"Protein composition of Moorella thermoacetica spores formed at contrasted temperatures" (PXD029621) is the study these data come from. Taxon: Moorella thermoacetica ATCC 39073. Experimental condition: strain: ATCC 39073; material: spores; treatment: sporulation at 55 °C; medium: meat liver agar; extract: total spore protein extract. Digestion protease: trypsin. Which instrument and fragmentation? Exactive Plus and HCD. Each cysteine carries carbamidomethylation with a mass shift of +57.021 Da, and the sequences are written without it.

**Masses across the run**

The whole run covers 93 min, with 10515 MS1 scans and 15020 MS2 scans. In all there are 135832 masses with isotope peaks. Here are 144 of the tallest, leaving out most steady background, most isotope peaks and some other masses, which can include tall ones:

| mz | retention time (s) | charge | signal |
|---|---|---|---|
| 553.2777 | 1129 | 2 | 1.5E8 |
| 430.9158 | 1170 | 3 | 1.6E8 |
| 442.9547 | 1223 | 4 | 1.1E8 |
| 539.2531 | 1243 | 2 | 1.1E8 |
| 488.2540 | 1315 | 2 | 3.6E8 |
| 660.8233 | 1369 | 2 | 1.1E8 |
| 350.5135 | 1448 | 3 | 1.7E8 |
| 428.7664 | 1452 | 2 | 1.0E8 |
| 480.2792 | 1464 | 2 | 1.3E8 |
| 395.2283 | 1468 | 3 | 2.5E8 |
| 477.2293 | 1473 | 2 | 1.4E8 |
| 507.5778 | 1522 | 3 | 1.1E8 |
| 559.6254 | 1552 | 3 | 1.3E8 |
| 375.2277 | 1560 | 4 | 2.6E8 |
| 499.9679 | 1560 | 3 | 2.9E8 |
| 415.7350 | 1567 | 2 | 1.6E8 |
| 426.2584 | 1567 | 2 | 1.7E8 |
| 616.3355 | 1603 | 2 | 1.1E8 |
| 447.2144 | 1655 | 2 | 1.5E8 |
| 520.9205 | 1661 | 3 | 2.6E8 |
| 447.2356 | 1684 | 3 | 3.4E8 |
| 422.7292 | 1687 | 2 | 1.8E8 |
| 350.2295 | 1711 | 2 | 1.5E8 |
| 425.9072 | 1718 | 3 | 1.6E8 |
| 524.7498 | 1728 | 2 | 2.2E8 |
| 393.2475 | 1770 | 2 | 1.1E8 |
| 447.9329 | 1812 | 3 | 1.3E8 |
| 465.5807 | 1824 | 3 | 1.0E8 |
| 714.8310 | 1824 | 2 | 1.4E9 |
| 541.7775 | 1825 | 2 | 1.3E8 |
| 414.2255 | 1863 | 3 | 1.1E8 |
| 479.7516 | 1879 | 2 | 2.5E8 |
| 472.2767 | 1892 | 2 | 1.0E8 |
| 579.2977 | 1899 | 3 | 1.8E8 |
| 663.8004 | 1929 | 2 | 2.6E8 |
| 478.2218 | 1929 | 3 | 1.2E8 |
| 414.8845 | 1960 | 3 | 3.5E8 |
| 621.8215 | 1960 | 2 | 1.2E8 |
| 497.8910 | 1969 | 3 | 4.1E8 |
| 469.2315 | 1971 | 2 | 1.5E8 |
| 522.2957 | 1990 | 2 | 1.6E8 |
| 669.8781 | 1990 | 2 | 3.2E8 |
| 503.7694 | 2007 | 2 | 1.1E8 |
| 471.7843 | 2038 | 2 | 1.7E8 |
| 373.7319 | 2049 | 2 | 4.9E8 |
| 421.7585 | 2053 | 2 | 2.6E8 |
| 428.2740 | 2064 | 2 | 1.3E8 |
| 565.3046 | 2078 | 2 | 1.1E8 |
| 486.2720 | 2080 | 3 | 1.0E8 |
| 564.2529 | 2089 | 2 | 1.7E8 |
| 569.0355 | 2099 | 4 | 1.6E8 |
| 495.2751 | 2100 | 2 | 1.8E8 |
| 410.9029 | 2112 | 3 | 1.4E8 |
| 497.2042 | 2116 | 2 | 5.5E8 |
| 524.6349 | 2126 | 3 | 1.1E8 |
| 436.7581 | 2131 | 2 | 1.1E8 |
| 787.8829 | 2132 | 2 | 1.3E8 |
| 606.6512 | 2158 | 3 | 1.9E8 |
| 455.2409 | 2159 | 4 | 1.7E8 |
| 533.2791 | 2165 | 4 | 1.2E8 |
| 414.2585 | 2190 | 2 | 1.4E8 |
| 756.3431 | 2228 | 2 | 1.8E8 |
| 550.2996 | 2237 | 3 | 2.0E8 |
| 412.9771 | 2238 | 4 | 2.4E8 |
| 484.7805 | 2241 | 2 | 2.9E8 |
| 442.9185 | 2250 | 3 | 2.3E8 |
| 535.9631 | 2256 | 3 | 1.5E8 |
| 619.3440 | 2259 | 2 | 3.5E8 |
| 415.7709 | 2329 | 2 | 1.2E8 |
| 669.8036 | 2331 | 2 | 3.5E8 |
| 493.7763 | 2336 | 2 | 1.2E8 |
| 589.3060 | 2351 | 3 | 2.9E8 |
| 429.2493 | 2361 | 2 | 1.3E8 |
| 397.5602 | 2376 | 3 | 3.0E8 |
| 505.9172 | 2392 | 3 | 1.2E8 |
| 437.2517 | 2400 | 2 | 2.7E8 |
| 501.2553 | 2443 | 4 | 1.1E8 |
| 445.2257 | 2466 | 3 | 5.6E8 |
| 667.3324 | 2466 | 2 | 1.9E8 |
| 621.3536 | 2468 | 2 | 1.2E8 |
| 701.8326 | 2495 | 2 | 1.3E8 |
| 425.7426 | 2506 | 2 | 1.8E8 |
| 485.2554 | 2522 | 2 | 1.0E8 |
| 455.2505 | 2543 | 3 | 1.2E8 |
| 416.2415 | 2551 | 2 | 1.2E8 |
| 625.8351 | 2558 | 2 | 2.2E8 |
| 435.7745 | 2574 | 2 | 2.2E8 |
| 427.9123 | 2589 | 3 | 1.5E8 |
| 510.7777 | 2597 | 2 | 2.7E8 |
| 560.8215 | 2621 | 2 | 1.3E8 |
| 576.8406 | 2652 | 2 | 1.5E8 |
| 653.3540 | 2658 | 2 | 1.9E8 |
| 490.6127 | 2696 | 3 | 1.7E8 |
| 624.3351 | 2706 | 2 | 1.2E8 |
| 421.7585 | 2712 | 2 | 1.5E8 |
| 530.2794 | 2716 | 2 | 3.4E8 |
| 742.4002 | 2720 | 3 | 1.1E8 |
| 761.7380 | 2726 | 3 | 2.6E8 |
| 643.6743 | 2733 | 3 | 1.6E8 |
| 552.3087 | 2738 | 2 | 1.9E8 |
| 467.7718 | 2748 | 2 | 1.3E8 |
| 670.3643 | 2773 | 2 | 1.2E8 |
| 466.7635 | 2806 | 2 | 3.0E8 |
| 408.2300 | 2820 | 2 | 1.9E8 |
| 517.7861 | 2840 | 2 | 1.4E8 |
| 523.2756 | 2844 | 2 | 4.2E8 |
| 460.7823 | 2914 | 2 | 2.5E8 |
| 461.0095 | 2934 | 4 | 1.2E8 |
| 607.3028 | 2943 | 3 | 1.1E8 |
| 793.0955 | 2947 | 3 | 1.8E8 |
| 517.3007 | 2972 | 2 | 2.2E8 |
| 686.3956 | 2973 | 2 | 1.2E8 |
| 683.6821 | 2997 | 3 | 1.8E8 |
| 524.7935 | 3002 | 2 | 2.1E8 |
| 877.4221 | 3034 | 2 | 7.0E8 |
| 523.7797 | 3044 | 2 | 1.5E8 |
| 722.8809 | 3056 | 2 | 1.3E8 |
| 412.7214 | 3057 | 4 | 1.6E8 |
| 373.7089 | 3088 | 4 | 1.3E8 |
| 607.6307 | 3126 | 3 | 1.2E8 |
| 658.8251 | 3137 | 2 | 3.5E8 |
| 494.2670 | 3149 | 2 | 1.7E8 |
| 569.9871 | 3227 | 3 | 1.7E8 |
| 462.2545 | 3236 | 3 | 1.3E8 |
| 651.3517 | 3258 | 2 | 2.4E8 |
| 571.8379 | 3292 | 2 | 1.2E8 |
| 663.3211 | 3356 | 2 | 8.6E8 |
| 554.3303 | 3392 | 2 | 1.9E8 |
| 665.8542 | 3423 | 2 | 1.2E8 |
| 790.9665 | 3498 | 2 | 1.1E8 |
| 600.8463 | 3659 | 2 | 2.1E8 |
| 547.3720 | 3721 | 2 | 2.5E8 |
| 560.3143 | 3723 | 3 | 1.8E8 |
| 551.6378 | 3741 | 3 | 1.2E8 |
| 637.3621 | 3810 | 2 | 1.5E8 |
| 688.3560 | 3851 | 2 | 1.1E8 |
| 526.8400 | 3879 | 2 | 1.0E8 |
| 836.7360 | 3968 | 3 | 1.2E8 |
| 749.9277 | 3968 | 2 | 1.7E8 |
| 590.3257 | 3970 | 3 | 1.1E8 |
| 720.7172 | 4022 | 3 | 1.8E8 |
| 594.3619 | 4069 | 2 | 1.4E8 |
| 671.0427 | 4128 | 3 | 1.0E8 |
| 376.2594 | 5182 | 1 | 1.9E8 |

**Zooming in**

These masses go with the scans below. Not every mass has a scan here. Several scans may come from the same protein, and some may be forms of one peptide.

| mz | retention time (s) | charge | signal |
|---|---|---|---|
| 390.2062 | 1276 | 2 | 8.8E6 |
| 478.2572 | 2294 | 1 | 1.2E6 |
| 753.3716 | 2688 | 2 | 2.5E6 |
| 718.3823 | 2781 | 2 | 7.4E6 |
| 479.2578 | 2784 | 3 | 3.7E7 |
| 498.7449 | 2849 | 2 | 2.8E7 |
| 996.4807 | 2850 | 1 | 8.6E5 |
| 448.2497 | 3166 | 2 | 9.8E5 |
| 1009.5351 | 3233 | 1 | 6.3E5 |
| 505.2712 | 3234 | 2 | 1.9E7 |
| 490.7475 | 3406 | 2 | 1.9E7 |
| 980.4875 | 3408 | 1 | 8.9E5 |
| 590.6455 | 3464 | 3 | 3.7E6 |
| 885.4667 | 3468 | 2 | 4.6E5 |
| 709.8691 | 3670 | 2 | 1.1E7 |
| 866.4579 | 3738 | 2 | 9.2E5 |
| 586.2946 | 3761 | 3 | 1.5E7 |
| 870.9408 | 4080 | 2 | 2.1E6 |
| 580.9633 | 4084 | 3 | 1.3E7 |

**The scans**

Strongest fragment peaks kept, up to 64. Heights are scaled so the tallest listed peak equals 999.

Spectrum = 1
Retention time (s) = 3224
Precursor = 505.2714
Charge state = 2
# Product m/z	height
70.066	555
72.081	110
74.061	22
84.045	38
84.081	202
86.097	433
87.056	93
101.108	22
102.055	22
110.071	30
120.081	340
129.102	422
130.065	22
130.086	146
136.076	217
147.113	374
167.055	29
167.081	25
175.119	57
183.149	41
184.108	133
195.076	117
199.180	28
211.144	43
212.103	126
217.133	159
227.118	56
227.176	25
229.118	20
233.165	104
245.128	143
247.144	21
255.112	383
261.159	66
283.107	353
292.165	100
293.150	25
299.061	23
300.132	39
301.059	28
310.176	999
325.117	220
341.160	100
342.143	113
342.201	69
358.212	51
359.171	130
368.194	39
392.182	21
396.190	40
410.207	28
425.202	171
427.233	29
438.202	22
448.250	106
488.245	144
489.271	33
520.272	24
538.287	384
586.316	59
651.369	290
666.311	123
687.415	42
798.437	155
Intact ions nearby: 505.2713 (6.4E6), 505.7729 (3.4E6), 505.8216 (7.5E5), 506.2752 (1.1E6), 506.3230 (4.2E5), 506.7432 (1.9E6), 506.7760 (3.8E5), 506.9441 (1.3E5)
Candidate: NPFILDYK (0.99)
Protein: Pyruvate:ferredoxin oxidoreductase (Moth_0064, Q2RMD6)
Assigned peaks: 70.066: imm P; 84.081: imm K-NH3; 86.097: imm L/I; 87.056: a1; 101.108: imm K; 120.081: imm F; 129.102: y1-H2O; 130.086: y1-NH3; 136.076: imm Y; 147.113: y1; 184.108: a2; 195.076: b2-NH3; 199.180: IL-CO internal; 212.103: b2; 217.133: PF-CO internal; 227.176: IL internal; 229.118: LD internal; 233.165: FI-CO internal; 245.128: PF internal; 261.159: FI internal; 292.165: y2-H2O; 293.150: y2-NH3; 310.176: y2; 341.160: b3-H2O; 342.143: b3-NH3; 342.201: ILD internal; 358.212: PFI internal; 359.171: b3; 392.182: LDY internal; 425.202: y3; 448.250: y7^2; 489.271: FILD internal; 520.272: y4-H2O; 538.287: y4; 651.369: y5; 798.437: y6

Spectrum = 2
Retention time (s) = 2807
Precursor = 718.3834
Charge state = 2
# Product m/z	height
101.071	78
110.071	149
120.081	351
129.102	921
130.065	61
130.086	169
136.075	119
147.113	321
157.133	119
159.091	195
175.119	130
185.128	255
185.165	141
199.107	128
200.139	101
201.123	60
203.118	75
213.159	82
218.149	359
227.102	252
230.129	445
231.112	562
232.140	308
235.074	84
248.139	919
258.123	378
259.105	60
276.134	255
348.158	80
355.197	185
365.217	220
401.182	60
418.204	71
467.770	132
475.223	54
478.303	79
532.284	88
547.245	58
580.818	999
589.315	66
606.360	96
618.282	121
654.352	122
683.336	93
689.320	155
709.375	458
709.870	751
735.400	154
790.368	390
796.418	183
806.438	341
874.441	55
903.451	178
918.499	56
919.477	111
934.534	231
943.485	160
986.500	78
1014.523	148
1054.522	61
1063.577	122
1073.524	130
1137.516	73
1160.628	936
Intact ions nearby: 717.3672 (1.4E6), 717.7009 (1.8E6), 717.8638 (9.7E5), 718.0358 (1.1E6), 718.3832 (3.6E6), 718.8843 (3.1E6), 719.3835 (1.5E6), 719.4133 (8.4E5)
Candidate: QFPEKAEQLFAK (0.99)
Protein: Pyruvate:ferredoxin oxidoreductase (Moth_0064, Q2RMD6)
Assigned peaks: 101.071: a1; 120.081: imm F; 129.102: y1-H2O; 130.086: y1-NH3; 147.113: y1; 199.107: PE-CO internal; 200.139: y2-H2O; 201.123: y2-NH3; 218.149: y2; 227.102: PE internal; 248.139: a2; 258.123: b2-H2O; 259.105: b2-NH3; 276.134: b2; 355.197: PEK internal; 365.217: y3; 467.770: y8^2; 478.303: y4; 580.818: y10^2; 606.360: y5; 654.352: y11^2; 683.336: PEKAEQ internal; 709.375: prec-H2O^2; 709.870: prec-NH3^2; 735.400: y6; 806.438: y7; 934.534: y8; 1054.522: b9-NH3; 1063.577: y9; 1160.628: y10

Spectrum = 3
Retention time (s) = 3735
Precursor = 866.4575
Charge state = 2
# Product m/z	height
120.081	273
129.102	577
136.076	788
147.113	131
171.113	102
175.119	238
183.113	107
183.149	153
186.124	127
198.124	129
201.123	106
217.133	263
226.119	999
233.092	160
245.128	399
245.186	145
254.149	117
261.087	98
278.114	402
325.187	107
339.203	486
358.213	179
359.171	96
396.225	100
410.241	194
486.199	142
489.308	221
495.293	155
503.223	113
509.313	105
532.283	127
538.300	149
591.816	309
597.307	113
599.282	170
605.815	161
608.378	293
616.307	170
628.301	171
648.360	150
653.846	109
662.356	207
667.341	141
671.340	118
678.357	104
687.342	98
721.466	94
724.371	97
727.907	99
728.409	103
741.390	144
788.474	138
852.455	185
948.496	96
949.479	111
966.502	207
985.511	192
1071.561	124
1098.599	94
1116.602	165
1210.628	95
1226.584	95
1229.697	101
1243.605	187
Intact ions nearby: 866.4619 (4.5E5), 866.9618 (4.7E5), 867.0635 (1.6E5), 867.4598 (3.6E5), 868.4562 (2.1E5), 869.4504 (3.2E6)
Candidate: YNPQLAQEGKNPFIL (0.99)
Protein: Pyruvate:ferredoxin oxidoreductase (Moth_0064, Q2RMD6)
Assigned peaks: 120.081: imm F; 136.076: imm Y; 245.186: y2; 261.087: b2-NH3; 278.114: b2; 339.203: PQL internal; 358.213: PFI internal; 359.171: NPF internal; 410.241: PQLA internal; 486.199: b4-NH3; 489.308: y4; 503.223: b4; 538.300: PQLAQ internal; 599.282: b5-NH3; 616.307: b5; 667.341: PQLAQE internal; 687.342: b6; 727.907: y13^2; 728.409: y13^2 iso1; 788.474: y7; 1098.599: y10-H2O; 1116.602: y10; 1226.584: b11-NH3; 1229.697: y11; 1243.605: b11

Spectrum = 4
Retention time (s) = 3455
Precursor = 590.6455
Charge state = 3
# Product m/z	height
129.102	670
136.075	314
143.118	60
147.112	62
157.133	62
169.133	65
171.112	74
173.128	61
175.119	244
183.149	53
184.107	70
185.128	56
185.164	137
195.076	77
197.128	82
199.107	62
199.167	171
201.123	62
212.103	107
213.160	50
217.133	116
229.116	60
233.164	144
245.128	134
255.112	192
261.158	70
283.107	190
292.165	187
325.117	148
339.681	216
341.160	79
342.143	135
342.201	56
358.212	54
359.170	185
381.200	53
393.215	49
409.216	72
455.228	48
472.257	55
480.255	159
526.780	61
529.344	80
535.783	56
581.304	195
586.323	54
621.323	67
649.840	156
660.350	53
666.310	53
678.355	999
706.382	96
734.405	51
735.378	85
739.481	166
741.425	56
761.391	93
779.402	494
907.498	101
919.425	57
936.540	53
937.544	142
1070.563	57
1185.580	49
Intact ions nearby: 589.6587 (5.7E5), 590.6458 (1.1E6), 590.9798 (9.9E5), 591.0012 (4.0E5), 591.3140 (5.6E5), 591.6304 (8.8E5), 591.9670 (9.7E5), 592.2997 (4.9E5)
Relative to scan 1, the neutral mass is about 760.39 Da heavier. Shared peaks include that scan's b2 and b3. Moved by the same mass: that scan's y1 to 907.498 (y8 here), y2 to 1070.563 (y9 here), y3 to 1185.580 (y10 here).
Candidate: NPFILDYKTPTASFR (0.99)
Protein: Pyruvate:ferredoxin oxidoreductase (Moth_0064, Q2RMD6)
Assigned peaks: 136.075: imm Y; 171.112: TP-CO internal; 175.119: y1; 184.107: a2; 195.076: b2-NH3; 199.107: TP internal; 201.123: LD-CO internal; 212.103: b2; 217.133: PF-CO internal; 229.116: LD internal; 233.164: FI-CO internal; 245.128: PF internal; 261.158: FI internal; 292.165: YK internal; 339.681: y6^2; 341.160: b3-H2O; 342.143: b3-NH3; 342.201: ILD internal; 358.212: PFI internal; 359.170: b3; 381.200: y7-H2O^2; 393.215: YKT internal; 409.216: y3; 455.228: b4-NH3; 472.257: b4; 480.255: y4; 526.780: y9-H2O^2; 535.783: y9^2; 581.304: y5; 586.323: PFILD internal; 649.840: y11^2; 660.350: y6-H2O; 678.355: y6; 706.382: y12^2; 761.391: y7-H2O; 779.402: y7; 907.498: y8; 1070.563: y9; 1185.580: y10

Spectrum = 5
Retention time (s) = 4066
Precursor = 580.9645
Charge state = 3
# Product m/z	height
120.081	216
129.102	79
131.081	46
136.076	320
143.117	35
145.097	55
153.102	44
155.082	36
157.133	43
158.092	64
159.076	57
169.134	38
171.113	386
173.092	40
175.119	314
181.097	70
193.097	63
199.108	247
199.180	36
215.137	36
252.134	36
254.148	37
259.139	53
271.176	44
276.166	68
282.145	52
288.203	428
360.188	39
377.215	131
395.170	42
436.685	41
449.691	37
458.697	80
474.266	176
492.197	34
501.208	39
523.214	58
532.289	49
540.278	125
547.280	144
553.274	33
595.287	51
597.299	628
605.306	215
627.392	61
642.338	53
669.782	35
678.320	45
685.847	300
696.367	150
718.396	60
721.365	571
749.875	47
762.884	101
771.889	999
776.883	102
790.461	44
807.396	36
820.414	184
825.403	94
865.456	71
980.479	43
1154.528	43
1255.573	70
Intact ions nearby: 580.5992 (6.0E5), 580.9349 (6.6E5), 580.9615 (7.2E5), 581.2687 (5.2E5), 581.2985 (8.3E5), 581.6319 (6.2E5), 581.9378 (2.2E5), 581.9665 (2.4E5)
Candidate: TPTASFRDFLMGEIR (0.99)
Protein: Pyruvate:ferredoxin oxidoreductase (Moth_0064, Q2RMD6)
Assigned peaks: 120.081: imm F; 131.081: AS-CO internal; 145.097: TA-CO internal; 155.082: TA-H2O internal; 158.092: y1-NH3; 159.076: AS internal; 171.113: a2; 173.092: TA internal; 175.119: y1; 181.097: b2-H2O; 199.108: b2; 271.176: y2-NH3; 282.145: b3-H2O; 288.203: y2; 474.266: y4; 532.289: RDFL internal; 547.280: y14^3; 605.306: y5; 685.847: y11^2; 718.396: y6; 721.365: y12^2; 762.884: y13-H2O^2; 771.889: y13^2; 820.414: y14^2; 865.456: y7; 980.479: y8

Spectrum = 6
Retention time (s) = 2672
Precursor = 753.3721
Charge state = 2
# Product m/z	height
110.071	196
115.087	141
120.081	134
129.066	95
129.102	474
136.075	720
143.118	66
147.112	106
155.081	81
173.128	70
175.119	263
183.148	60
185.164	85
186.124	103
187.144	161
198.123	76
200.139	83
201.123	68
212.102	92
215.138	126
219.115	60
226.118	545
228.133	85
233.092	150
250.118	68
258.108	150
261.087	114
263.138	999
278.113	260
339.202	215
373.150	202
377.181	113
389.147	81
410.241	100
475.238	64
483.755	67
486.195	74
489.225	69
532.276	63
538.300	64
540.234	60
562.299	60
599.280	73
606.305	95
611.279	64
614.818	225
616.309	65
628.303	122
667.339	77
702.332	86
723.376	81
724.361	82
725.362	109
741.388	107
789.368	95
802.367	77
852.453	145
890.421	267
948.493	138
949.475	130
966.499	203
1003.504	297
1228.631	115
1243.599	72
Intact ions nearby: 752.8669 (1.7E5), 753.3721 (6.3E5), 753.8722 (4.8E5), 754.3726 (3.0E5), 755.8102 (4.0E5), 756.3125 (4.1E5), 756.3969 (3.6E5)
Relative to scan 3, this peptide measures about 226.17 Da lighter. The peaks in common include that scan's b2, b5 and b11. Shifted by that mass, divided by the ion's charge: scan 3's y4 to 263.138 (y2 here), y7 to 562.299 (y5 here), y10 to 890.421 (y8 here), y11 to 1003.504 (y9 here), y13^2 to 614.818 (y11^2 here).
Candidate: YNPQLAQEGKNPF (0.99)
Protein: Pyruvate:ferredoxin oxidoreductase (Moth_0064, Q2RMD6)
Assigned peaks: 120.081: imm F; 136.075: imm Y; 250.118: a2; 261.087: b2-NH3; 263.138: y2; 278.113: b2; 339.202: PQL internal; 377.181: y3; 410.241: PQLA internal; 486.195: b4-NH3; 538.300: PQLAQ internal; 562.299: y5; 599.280: b5-NH3; 606.305: y11-NH3^2; 614.818: y11^2; 616.309: b5; 667.339: PQLAQE internal; 802.367: y7-NH3; 890.421: y8; 1003.504: y9; 1228.631: y11; 1243.599: b11

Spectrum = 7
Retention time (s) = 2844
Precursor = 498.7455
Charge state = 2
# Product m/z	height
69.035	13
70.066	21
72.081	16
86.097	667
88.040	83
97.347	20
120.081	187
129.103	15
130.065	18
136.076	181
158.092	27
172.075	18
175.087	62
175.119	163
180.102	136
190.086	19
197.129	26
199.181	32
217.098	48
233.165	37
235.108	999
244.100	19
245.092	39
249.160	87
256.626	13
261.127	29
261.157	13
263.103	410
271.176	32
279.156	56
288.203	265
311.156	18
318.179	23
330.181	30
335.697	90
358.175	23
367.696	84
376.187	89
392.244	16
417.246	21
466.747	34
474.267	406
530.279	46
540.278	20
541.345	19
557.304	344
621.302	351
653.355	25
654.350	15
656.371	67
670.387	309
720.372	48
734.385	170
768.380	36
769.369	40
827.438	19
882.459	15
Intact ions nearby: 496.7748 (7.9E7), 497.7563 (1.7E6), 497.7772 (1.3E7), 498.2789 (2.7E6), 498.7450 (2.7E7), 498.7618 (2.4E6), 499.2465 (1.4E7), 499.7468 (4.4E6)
Against scan 5, the neutral mass is about 744.40 Da lighter. Recurring here: that scan's y1, y2 and y4.
Candidate: DFLM[Oxidation]GEIR (0.99)
Protein: Pyruvate:ferredoxin oxidoreductase (Moth_0064, Q2RMD6)
Assigned peaks: 86.097: imm L/I; 88.040: a1; 120.081: imm F; 158.092: y1-NH3; 175.119: y1; 233.165: FL-CO internal; 235.108: a2; 245.092: b2-H2O; 261.127: LM[Oxidation] internal; 261.157: FL internal; 263.103: b2; 271.176: y2-NH3; 279.156: y5-CH4SO^2; 288.203: y2; 311.156: y5^2; 335.697: y6-CH4SO^2; 358.175: b3-H2O; 367.696: y6^2; 376.187: b3; 417.246: y3; 466.747: prec-CH4SO^2; 474.267: y4; 557.304: y5-CH4SO; 621.302: y5; 670.387: y6-CH4SO; 734.385: y6

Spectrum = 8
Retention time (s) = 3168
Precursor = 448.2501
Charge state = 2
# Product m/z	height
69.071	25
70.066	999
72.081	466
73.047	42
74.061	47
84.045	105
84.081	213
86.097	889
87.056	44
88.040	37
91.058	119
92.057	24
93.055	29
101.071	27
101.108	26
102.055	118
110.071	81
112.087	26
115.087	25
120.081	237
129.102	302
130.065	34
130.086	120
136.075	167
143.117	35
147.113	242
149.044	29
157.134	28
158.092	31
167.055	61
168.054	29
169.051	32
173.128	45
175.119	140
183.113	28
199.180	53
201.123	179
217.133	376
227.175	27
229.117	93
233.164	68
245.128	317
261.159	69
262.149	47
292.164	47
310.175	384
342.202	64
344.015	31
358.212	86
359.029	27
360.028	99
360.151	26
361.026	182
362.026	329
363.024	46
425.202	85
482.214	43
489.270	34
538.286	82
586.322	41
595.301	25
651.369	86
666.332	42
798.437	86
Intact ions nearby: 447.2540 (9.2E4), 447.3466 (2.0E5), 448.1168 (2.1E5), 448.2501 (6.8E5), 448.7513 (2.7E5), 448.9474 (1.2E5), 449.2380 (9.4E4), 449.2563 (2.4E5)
Against scan 1, this peptide measures about 114.04 Da lighter. The peaks in common include that scan's y1, y2, y3, y4, y5 and y6. Shifted by that mass: that scan's b3 to 245.128 (b2 here).
Candidate: PFILDYK (0.99)
Protein: Pyruvate:ferredoxin oxidoreductase (Moth_0064, Q2RMD6)
Assigned peaks: 70.066: imm P; 84.081: imm K-NH3; 86.097: imm L/I; 88.040: imm D; 101.108: imm K; 120.081: imm F; 129.102: y1-H2O; 130.086: y1-NH3; 136.075: imm Y; 147.113: y1; 199.180: IL-CO internal; 201.123: LD-CO internal; 217.133: a2; 227.175: IL internal; 229.117: LD internal; 233.164: FI-CO internal; 245.128: b2; 261.159: FI internal; 292.164: y2-H2O; 310.175: y2; 342.202: ILD internal; 358.212: b3; 425.202: y3; 489.270: FILD internal; 538.286: y4; 586.322: b5; 651.369: y5; 798.437: y6

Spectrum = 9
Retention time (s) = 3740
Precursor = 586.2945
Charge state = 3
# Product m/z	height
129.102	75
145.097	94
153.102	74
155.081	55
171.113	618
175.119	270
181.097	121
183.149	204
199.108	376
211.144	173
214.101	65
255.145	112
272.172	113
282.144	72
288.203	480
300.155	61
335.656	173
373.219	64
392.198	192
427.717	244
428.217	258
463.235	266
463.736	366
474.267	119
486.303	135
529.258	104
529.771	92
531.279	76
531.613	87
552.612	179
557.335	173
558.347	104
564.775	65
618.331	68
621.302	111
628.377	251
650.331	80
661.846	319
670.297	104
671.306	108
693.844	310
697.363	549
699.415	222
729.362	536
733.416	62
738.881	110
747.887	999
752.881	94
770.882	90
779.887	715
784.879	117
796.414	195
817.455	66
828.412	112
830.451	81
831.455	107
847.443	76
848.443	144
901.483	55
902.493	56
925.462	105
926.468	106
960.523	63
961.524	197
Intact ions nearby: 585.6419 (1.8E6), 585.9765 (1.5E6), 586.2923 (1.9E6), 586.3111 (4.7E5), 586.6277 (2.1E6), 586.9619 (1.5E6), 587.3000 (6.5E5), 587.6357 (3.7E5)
Compared with scan 5, this peptide measures about 15.99 Da heavier. The peaks in common include that scan's b2, y1, y2 and y4. Moved by the same mass, divided by the ion's charge: that scan's y5 to 621.302, y11^2 to 693.844, y12^2 to 729.362, y13^2 to 779.887, y14^2 to 828.412.
Candidate: TPTASFRDFLM[Oxidation]GEIR (0.99)
Protein: Pyruvate:ferredoxin oxidoreductase (Moth_0064, Q2RMD6)
Assigned peaks: 171.113: a2; 175.119: y1; 181.097: b2-H2O; 199.108: b2; 282.144: b3-H2O; 288.203: y2; 300.155: b3; 474.267: y4; 552.612: y14^3; 618.331: y10-CH4SO^2; 621.302: y5; 650.331: y10^2; 661.846: y11-CH4SO^2; 693.844: y11^2; 697.363: y12-CH4SO^2; 729.362: y12^2; 747.887: y13-CH4SO^2; 770.882: y13-H2O^2; 779.887: y13^2; 796.414: y14-CH4SO^2; 817.455: y7-CH4SO; 828.412: y14^2
Looks chimeric with: NFRHDLAAMAAAITPR/3 at m/z 585.64, with 272.172: y2; 373.219: y3; 486.303: y4; 628.377: y6; 699.415: y7; 830.451: y8; 925.462: b8

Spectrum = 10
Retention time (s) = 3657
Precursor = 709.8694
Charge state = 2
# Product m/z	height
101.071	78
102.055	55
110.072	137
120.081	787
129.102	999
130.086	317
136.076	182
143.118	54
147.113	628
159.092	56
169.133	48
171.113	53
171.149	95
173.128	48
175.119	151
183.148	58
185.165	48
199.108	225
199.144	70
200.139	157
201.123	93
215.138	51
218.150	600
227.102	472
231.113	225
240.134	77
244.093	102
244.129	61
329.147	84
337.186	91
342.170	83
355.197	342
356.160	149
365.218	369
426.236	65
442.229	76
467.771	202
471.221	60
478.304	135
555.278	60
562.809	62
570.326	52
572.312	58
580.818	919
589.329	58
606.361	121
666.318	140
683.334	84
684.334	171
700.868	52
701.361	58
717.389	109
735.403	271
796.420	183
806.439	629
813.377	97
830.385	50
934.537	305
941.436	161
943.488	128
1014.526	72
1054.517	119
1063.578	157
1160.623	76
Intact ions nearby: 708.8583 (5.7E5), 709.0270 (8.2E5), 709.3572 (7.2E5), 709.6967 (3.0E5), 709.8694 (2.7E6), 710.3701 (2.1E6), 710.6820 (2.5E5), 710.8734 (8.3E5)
Against scan 2, the neutral mass is about 17.03 Da lighter. Recurring here: that scan's y5, y6, y7, y8, y8^2, y9, y10 and y10^2.
Candidate: [Gln->pyro-Glu]-QFPEKAEQLFAK (0.99)
Protein: Pyruvate:ferredoxin oxidoreductase (Moth_0064, Q2RMD6)
Assigned peaks: 101.071: imm Q; 102.055: imm E; 120.081: imm F; 129.102: y1-H2O; 130.086: y1-NH3; 147.113: y1; 199.108: PE-CO internal; 200.139: y2-H2O; 201.123: y2-NH3; 218.150: y2; 227.102: PE internal; 231.113: a2; 329.147: AEQ internal; 337.186: PEK-H2O internal; 355.197: PEK internal; 356.160: b3; 365.218: y3; 426.236: PEKA internal; 442.229: AEQL internal; 467.771: y8^2; 471.221: b8^2; 478.304: y4; 555.278: PEKAE internal; 580.818: y10^2; 589.329: y5-NH3; 606.361: y5; 666.318: b6-H2O; 683.334: PEKAEQ internal; 684.334: b6; 700.868: prec-H2O^2; 701.361: prec-NH3^2; 717.389: y6-H2O; 735.403: y6; 806.439: y7; 813.377: b7; 934.537: y8; 941.436: b8; 1054.517: b9; 1063.578: y9; 1160.623: y10

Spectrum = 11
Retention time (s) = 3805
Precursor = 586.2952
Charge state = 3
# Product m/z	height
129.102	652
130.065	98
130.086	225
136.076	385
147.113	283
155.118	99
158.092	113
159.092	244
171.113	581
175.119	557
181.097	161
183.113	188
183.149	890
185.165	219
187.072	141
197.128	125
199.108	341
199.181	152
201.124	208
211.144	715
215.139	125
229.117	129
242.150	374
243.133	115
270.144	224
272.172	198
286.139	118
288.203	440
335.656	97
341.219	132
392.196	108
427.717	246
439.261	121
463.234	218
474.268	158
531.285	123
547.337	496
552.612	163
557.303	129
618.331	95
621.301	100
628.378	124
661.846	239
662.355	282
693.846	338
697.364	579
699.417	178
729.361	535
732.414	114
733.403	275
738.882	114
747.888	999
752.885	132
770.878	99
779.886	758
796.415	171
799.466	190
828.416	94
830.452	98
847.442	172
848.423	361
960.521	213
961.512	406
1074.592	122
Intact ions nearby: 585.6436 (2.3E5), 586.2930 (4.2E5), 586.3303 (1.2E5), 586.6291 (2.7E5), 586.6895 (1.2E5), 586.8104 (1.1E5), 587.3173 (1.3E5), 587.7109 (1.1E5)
The same precursor as scan 9. Recurring here: that scan's y2, y4, y5, y11^2, y12^2, y13^2, y14^2 and y14^3.
Candidate: TPTASFRDFLM[Oxidation]GEIR (0.99)
Protein: Pyruvate:ferredoxin oxidoreductase (Moth_0064, Q2RMD6)
Assigned peaks: 158.092: y1-NH3; 171.113: a2; 175.119: y1; 181.097: b2-H2O; 199.108: b2; 270.144: PTA internal; 288.203: y2; 474.268: y4; 552.612: y14^3; 557.303: y5-CH4SO; 621.301: y5; 661.846: y11-CH4SO^2; 693.846: y11^2; 697.364: y12-CH4SO^2; 729.361: y12^2; 747.888: y13-CH4SO^2; 770.878: y13-H2O^2; 779.886: y13^2; 796.415: y14-CH4SO^2; 828.416: y14^2

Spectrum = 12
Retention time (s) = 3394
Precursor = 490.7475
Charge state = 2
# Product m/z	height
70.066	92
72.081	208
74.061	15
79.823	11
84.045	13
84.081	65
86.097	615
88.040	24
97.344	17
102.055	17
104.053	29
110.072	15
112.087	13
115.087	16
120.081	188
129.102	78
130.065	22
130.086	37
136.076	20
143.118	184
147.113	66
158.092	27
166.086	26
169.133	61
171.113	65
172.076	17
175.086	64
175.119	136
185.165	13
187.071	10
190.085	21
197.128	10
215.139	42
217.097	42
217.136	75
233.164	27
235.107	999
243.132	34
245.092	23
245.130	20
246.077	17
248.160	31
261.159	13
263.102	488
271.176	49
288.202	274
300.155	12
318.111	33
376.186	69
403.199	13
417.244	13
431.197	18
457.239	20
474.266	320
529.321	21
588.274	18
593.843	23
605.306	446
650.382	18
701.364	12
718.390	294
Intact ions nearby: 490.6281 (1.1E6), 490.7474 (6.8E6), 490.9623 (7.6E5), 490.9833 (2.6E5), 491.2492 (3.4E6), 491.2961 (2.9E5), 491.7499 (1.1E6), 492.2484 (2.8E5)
Relative to scan 7, the neutral mass is about 16.00 Da lighter. Shared peaks include scan 7's b2, b3, y1, y2, y3 and y4. Shifted by that mass: scan 7's y5 to 605.306, y6 to 718.390.
Candidate: DFLMGEIR (0.99)
Protein: Pyruvate:ferredoxin oxidoreductase (Moth_0064, Q2RMD6)
Assigned peaks: 84.045: imm E-H2O; 86.097: imm L/I; 88.040: a1; 102.055: imm E; 104.053: imm M; 112.087: imm R-NH3; 120.081: imm F; 158.092: y1-NH3; 175.119: y1; 187.071: GE internal; 215.139: EI-CO internal; 217.136: LM-CO internal; 233.164: FL-CO internal; 235.107: a2; 243.132: EI internal; 245.092: b2-H2O; 245.130: LM internal; 261.159: FL internal; 263.102: b2; 271.176: y2-NH3; 288.202: y2; 300.155: GEI internal; 318.111: MGE internal; 376.186: b3; 417.244: y3; 431.197: LMGE internal; 457.239: y4-NH3; 474.266: y4; 588.274: y5-NH3; 605.306: y5; 701.364: y6-NH3; 718.390: y6

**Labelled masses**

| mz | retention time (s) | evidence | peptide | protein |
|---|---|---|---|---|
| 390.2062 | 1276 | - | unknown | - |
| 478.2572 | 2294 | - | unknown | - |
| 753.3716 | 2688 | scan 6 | YNPQLAQEGKNPF | Moth_0064 |
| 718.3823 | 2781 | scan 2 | QFPEKAEQLFAK | Moth_0064 |
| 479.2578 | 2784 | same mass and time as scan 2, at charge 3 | QFPEKAEQLFAK | Moth_0064 |
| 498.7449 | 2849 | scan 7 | DFLM[Oxidation]GEIR | Moth_0064 |
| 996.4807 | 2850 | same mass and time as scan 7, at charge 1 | DFLM[Oxidation]GEIR | Moth_0064 |
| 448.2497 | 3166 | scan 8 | PFILDYK | Moth_0064 |
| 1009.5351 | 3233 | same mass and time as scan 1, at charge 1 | NPFILDYK | Moth_0064 |
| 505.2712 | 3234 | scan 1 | NPFILDYK | Moth_0064 |
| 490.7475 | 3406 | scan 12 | DFLMGEIR | Moth_0064 |
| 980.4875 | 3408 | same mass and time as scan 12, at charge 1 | DFLMGEIR | Moth_0064 |
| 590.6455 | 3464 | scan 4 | NPFILDYKTPTASFR | Moth_0064 |
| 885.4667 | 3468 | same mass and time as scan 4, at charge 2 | NPFILDYKTPTASFR | Moth_0064 |
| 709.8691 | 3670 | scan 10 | [Gln->pyro-Glu]-QFPEKAEQLFAK | Moth_0064 |
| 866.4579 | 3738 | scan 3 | YNPQLAQEGKNPFIL | Moth_0064 |
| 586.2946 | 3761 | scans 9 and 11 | TPTASFRDFLM[Oxidation]GEIR | Moth_0064 |
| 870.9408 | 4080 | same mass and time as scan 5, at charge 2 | TPTASFRDFLMGEIR | Moth_0064 |
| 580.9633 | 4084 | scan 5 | TPTASFRDFLMGEIR | Moth_0064 |

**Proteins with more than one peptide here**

- Scans 1, 2, 3, 4, 5, 6, 7, 8, 9, 10, 11 and 12: 8 peptides of Pyruvate:ferredoxin oxidoreductase (Moth_0064, Q2RMD6). These scans cover residues 1103-1135 and 1142-1153 of its 1171 residues.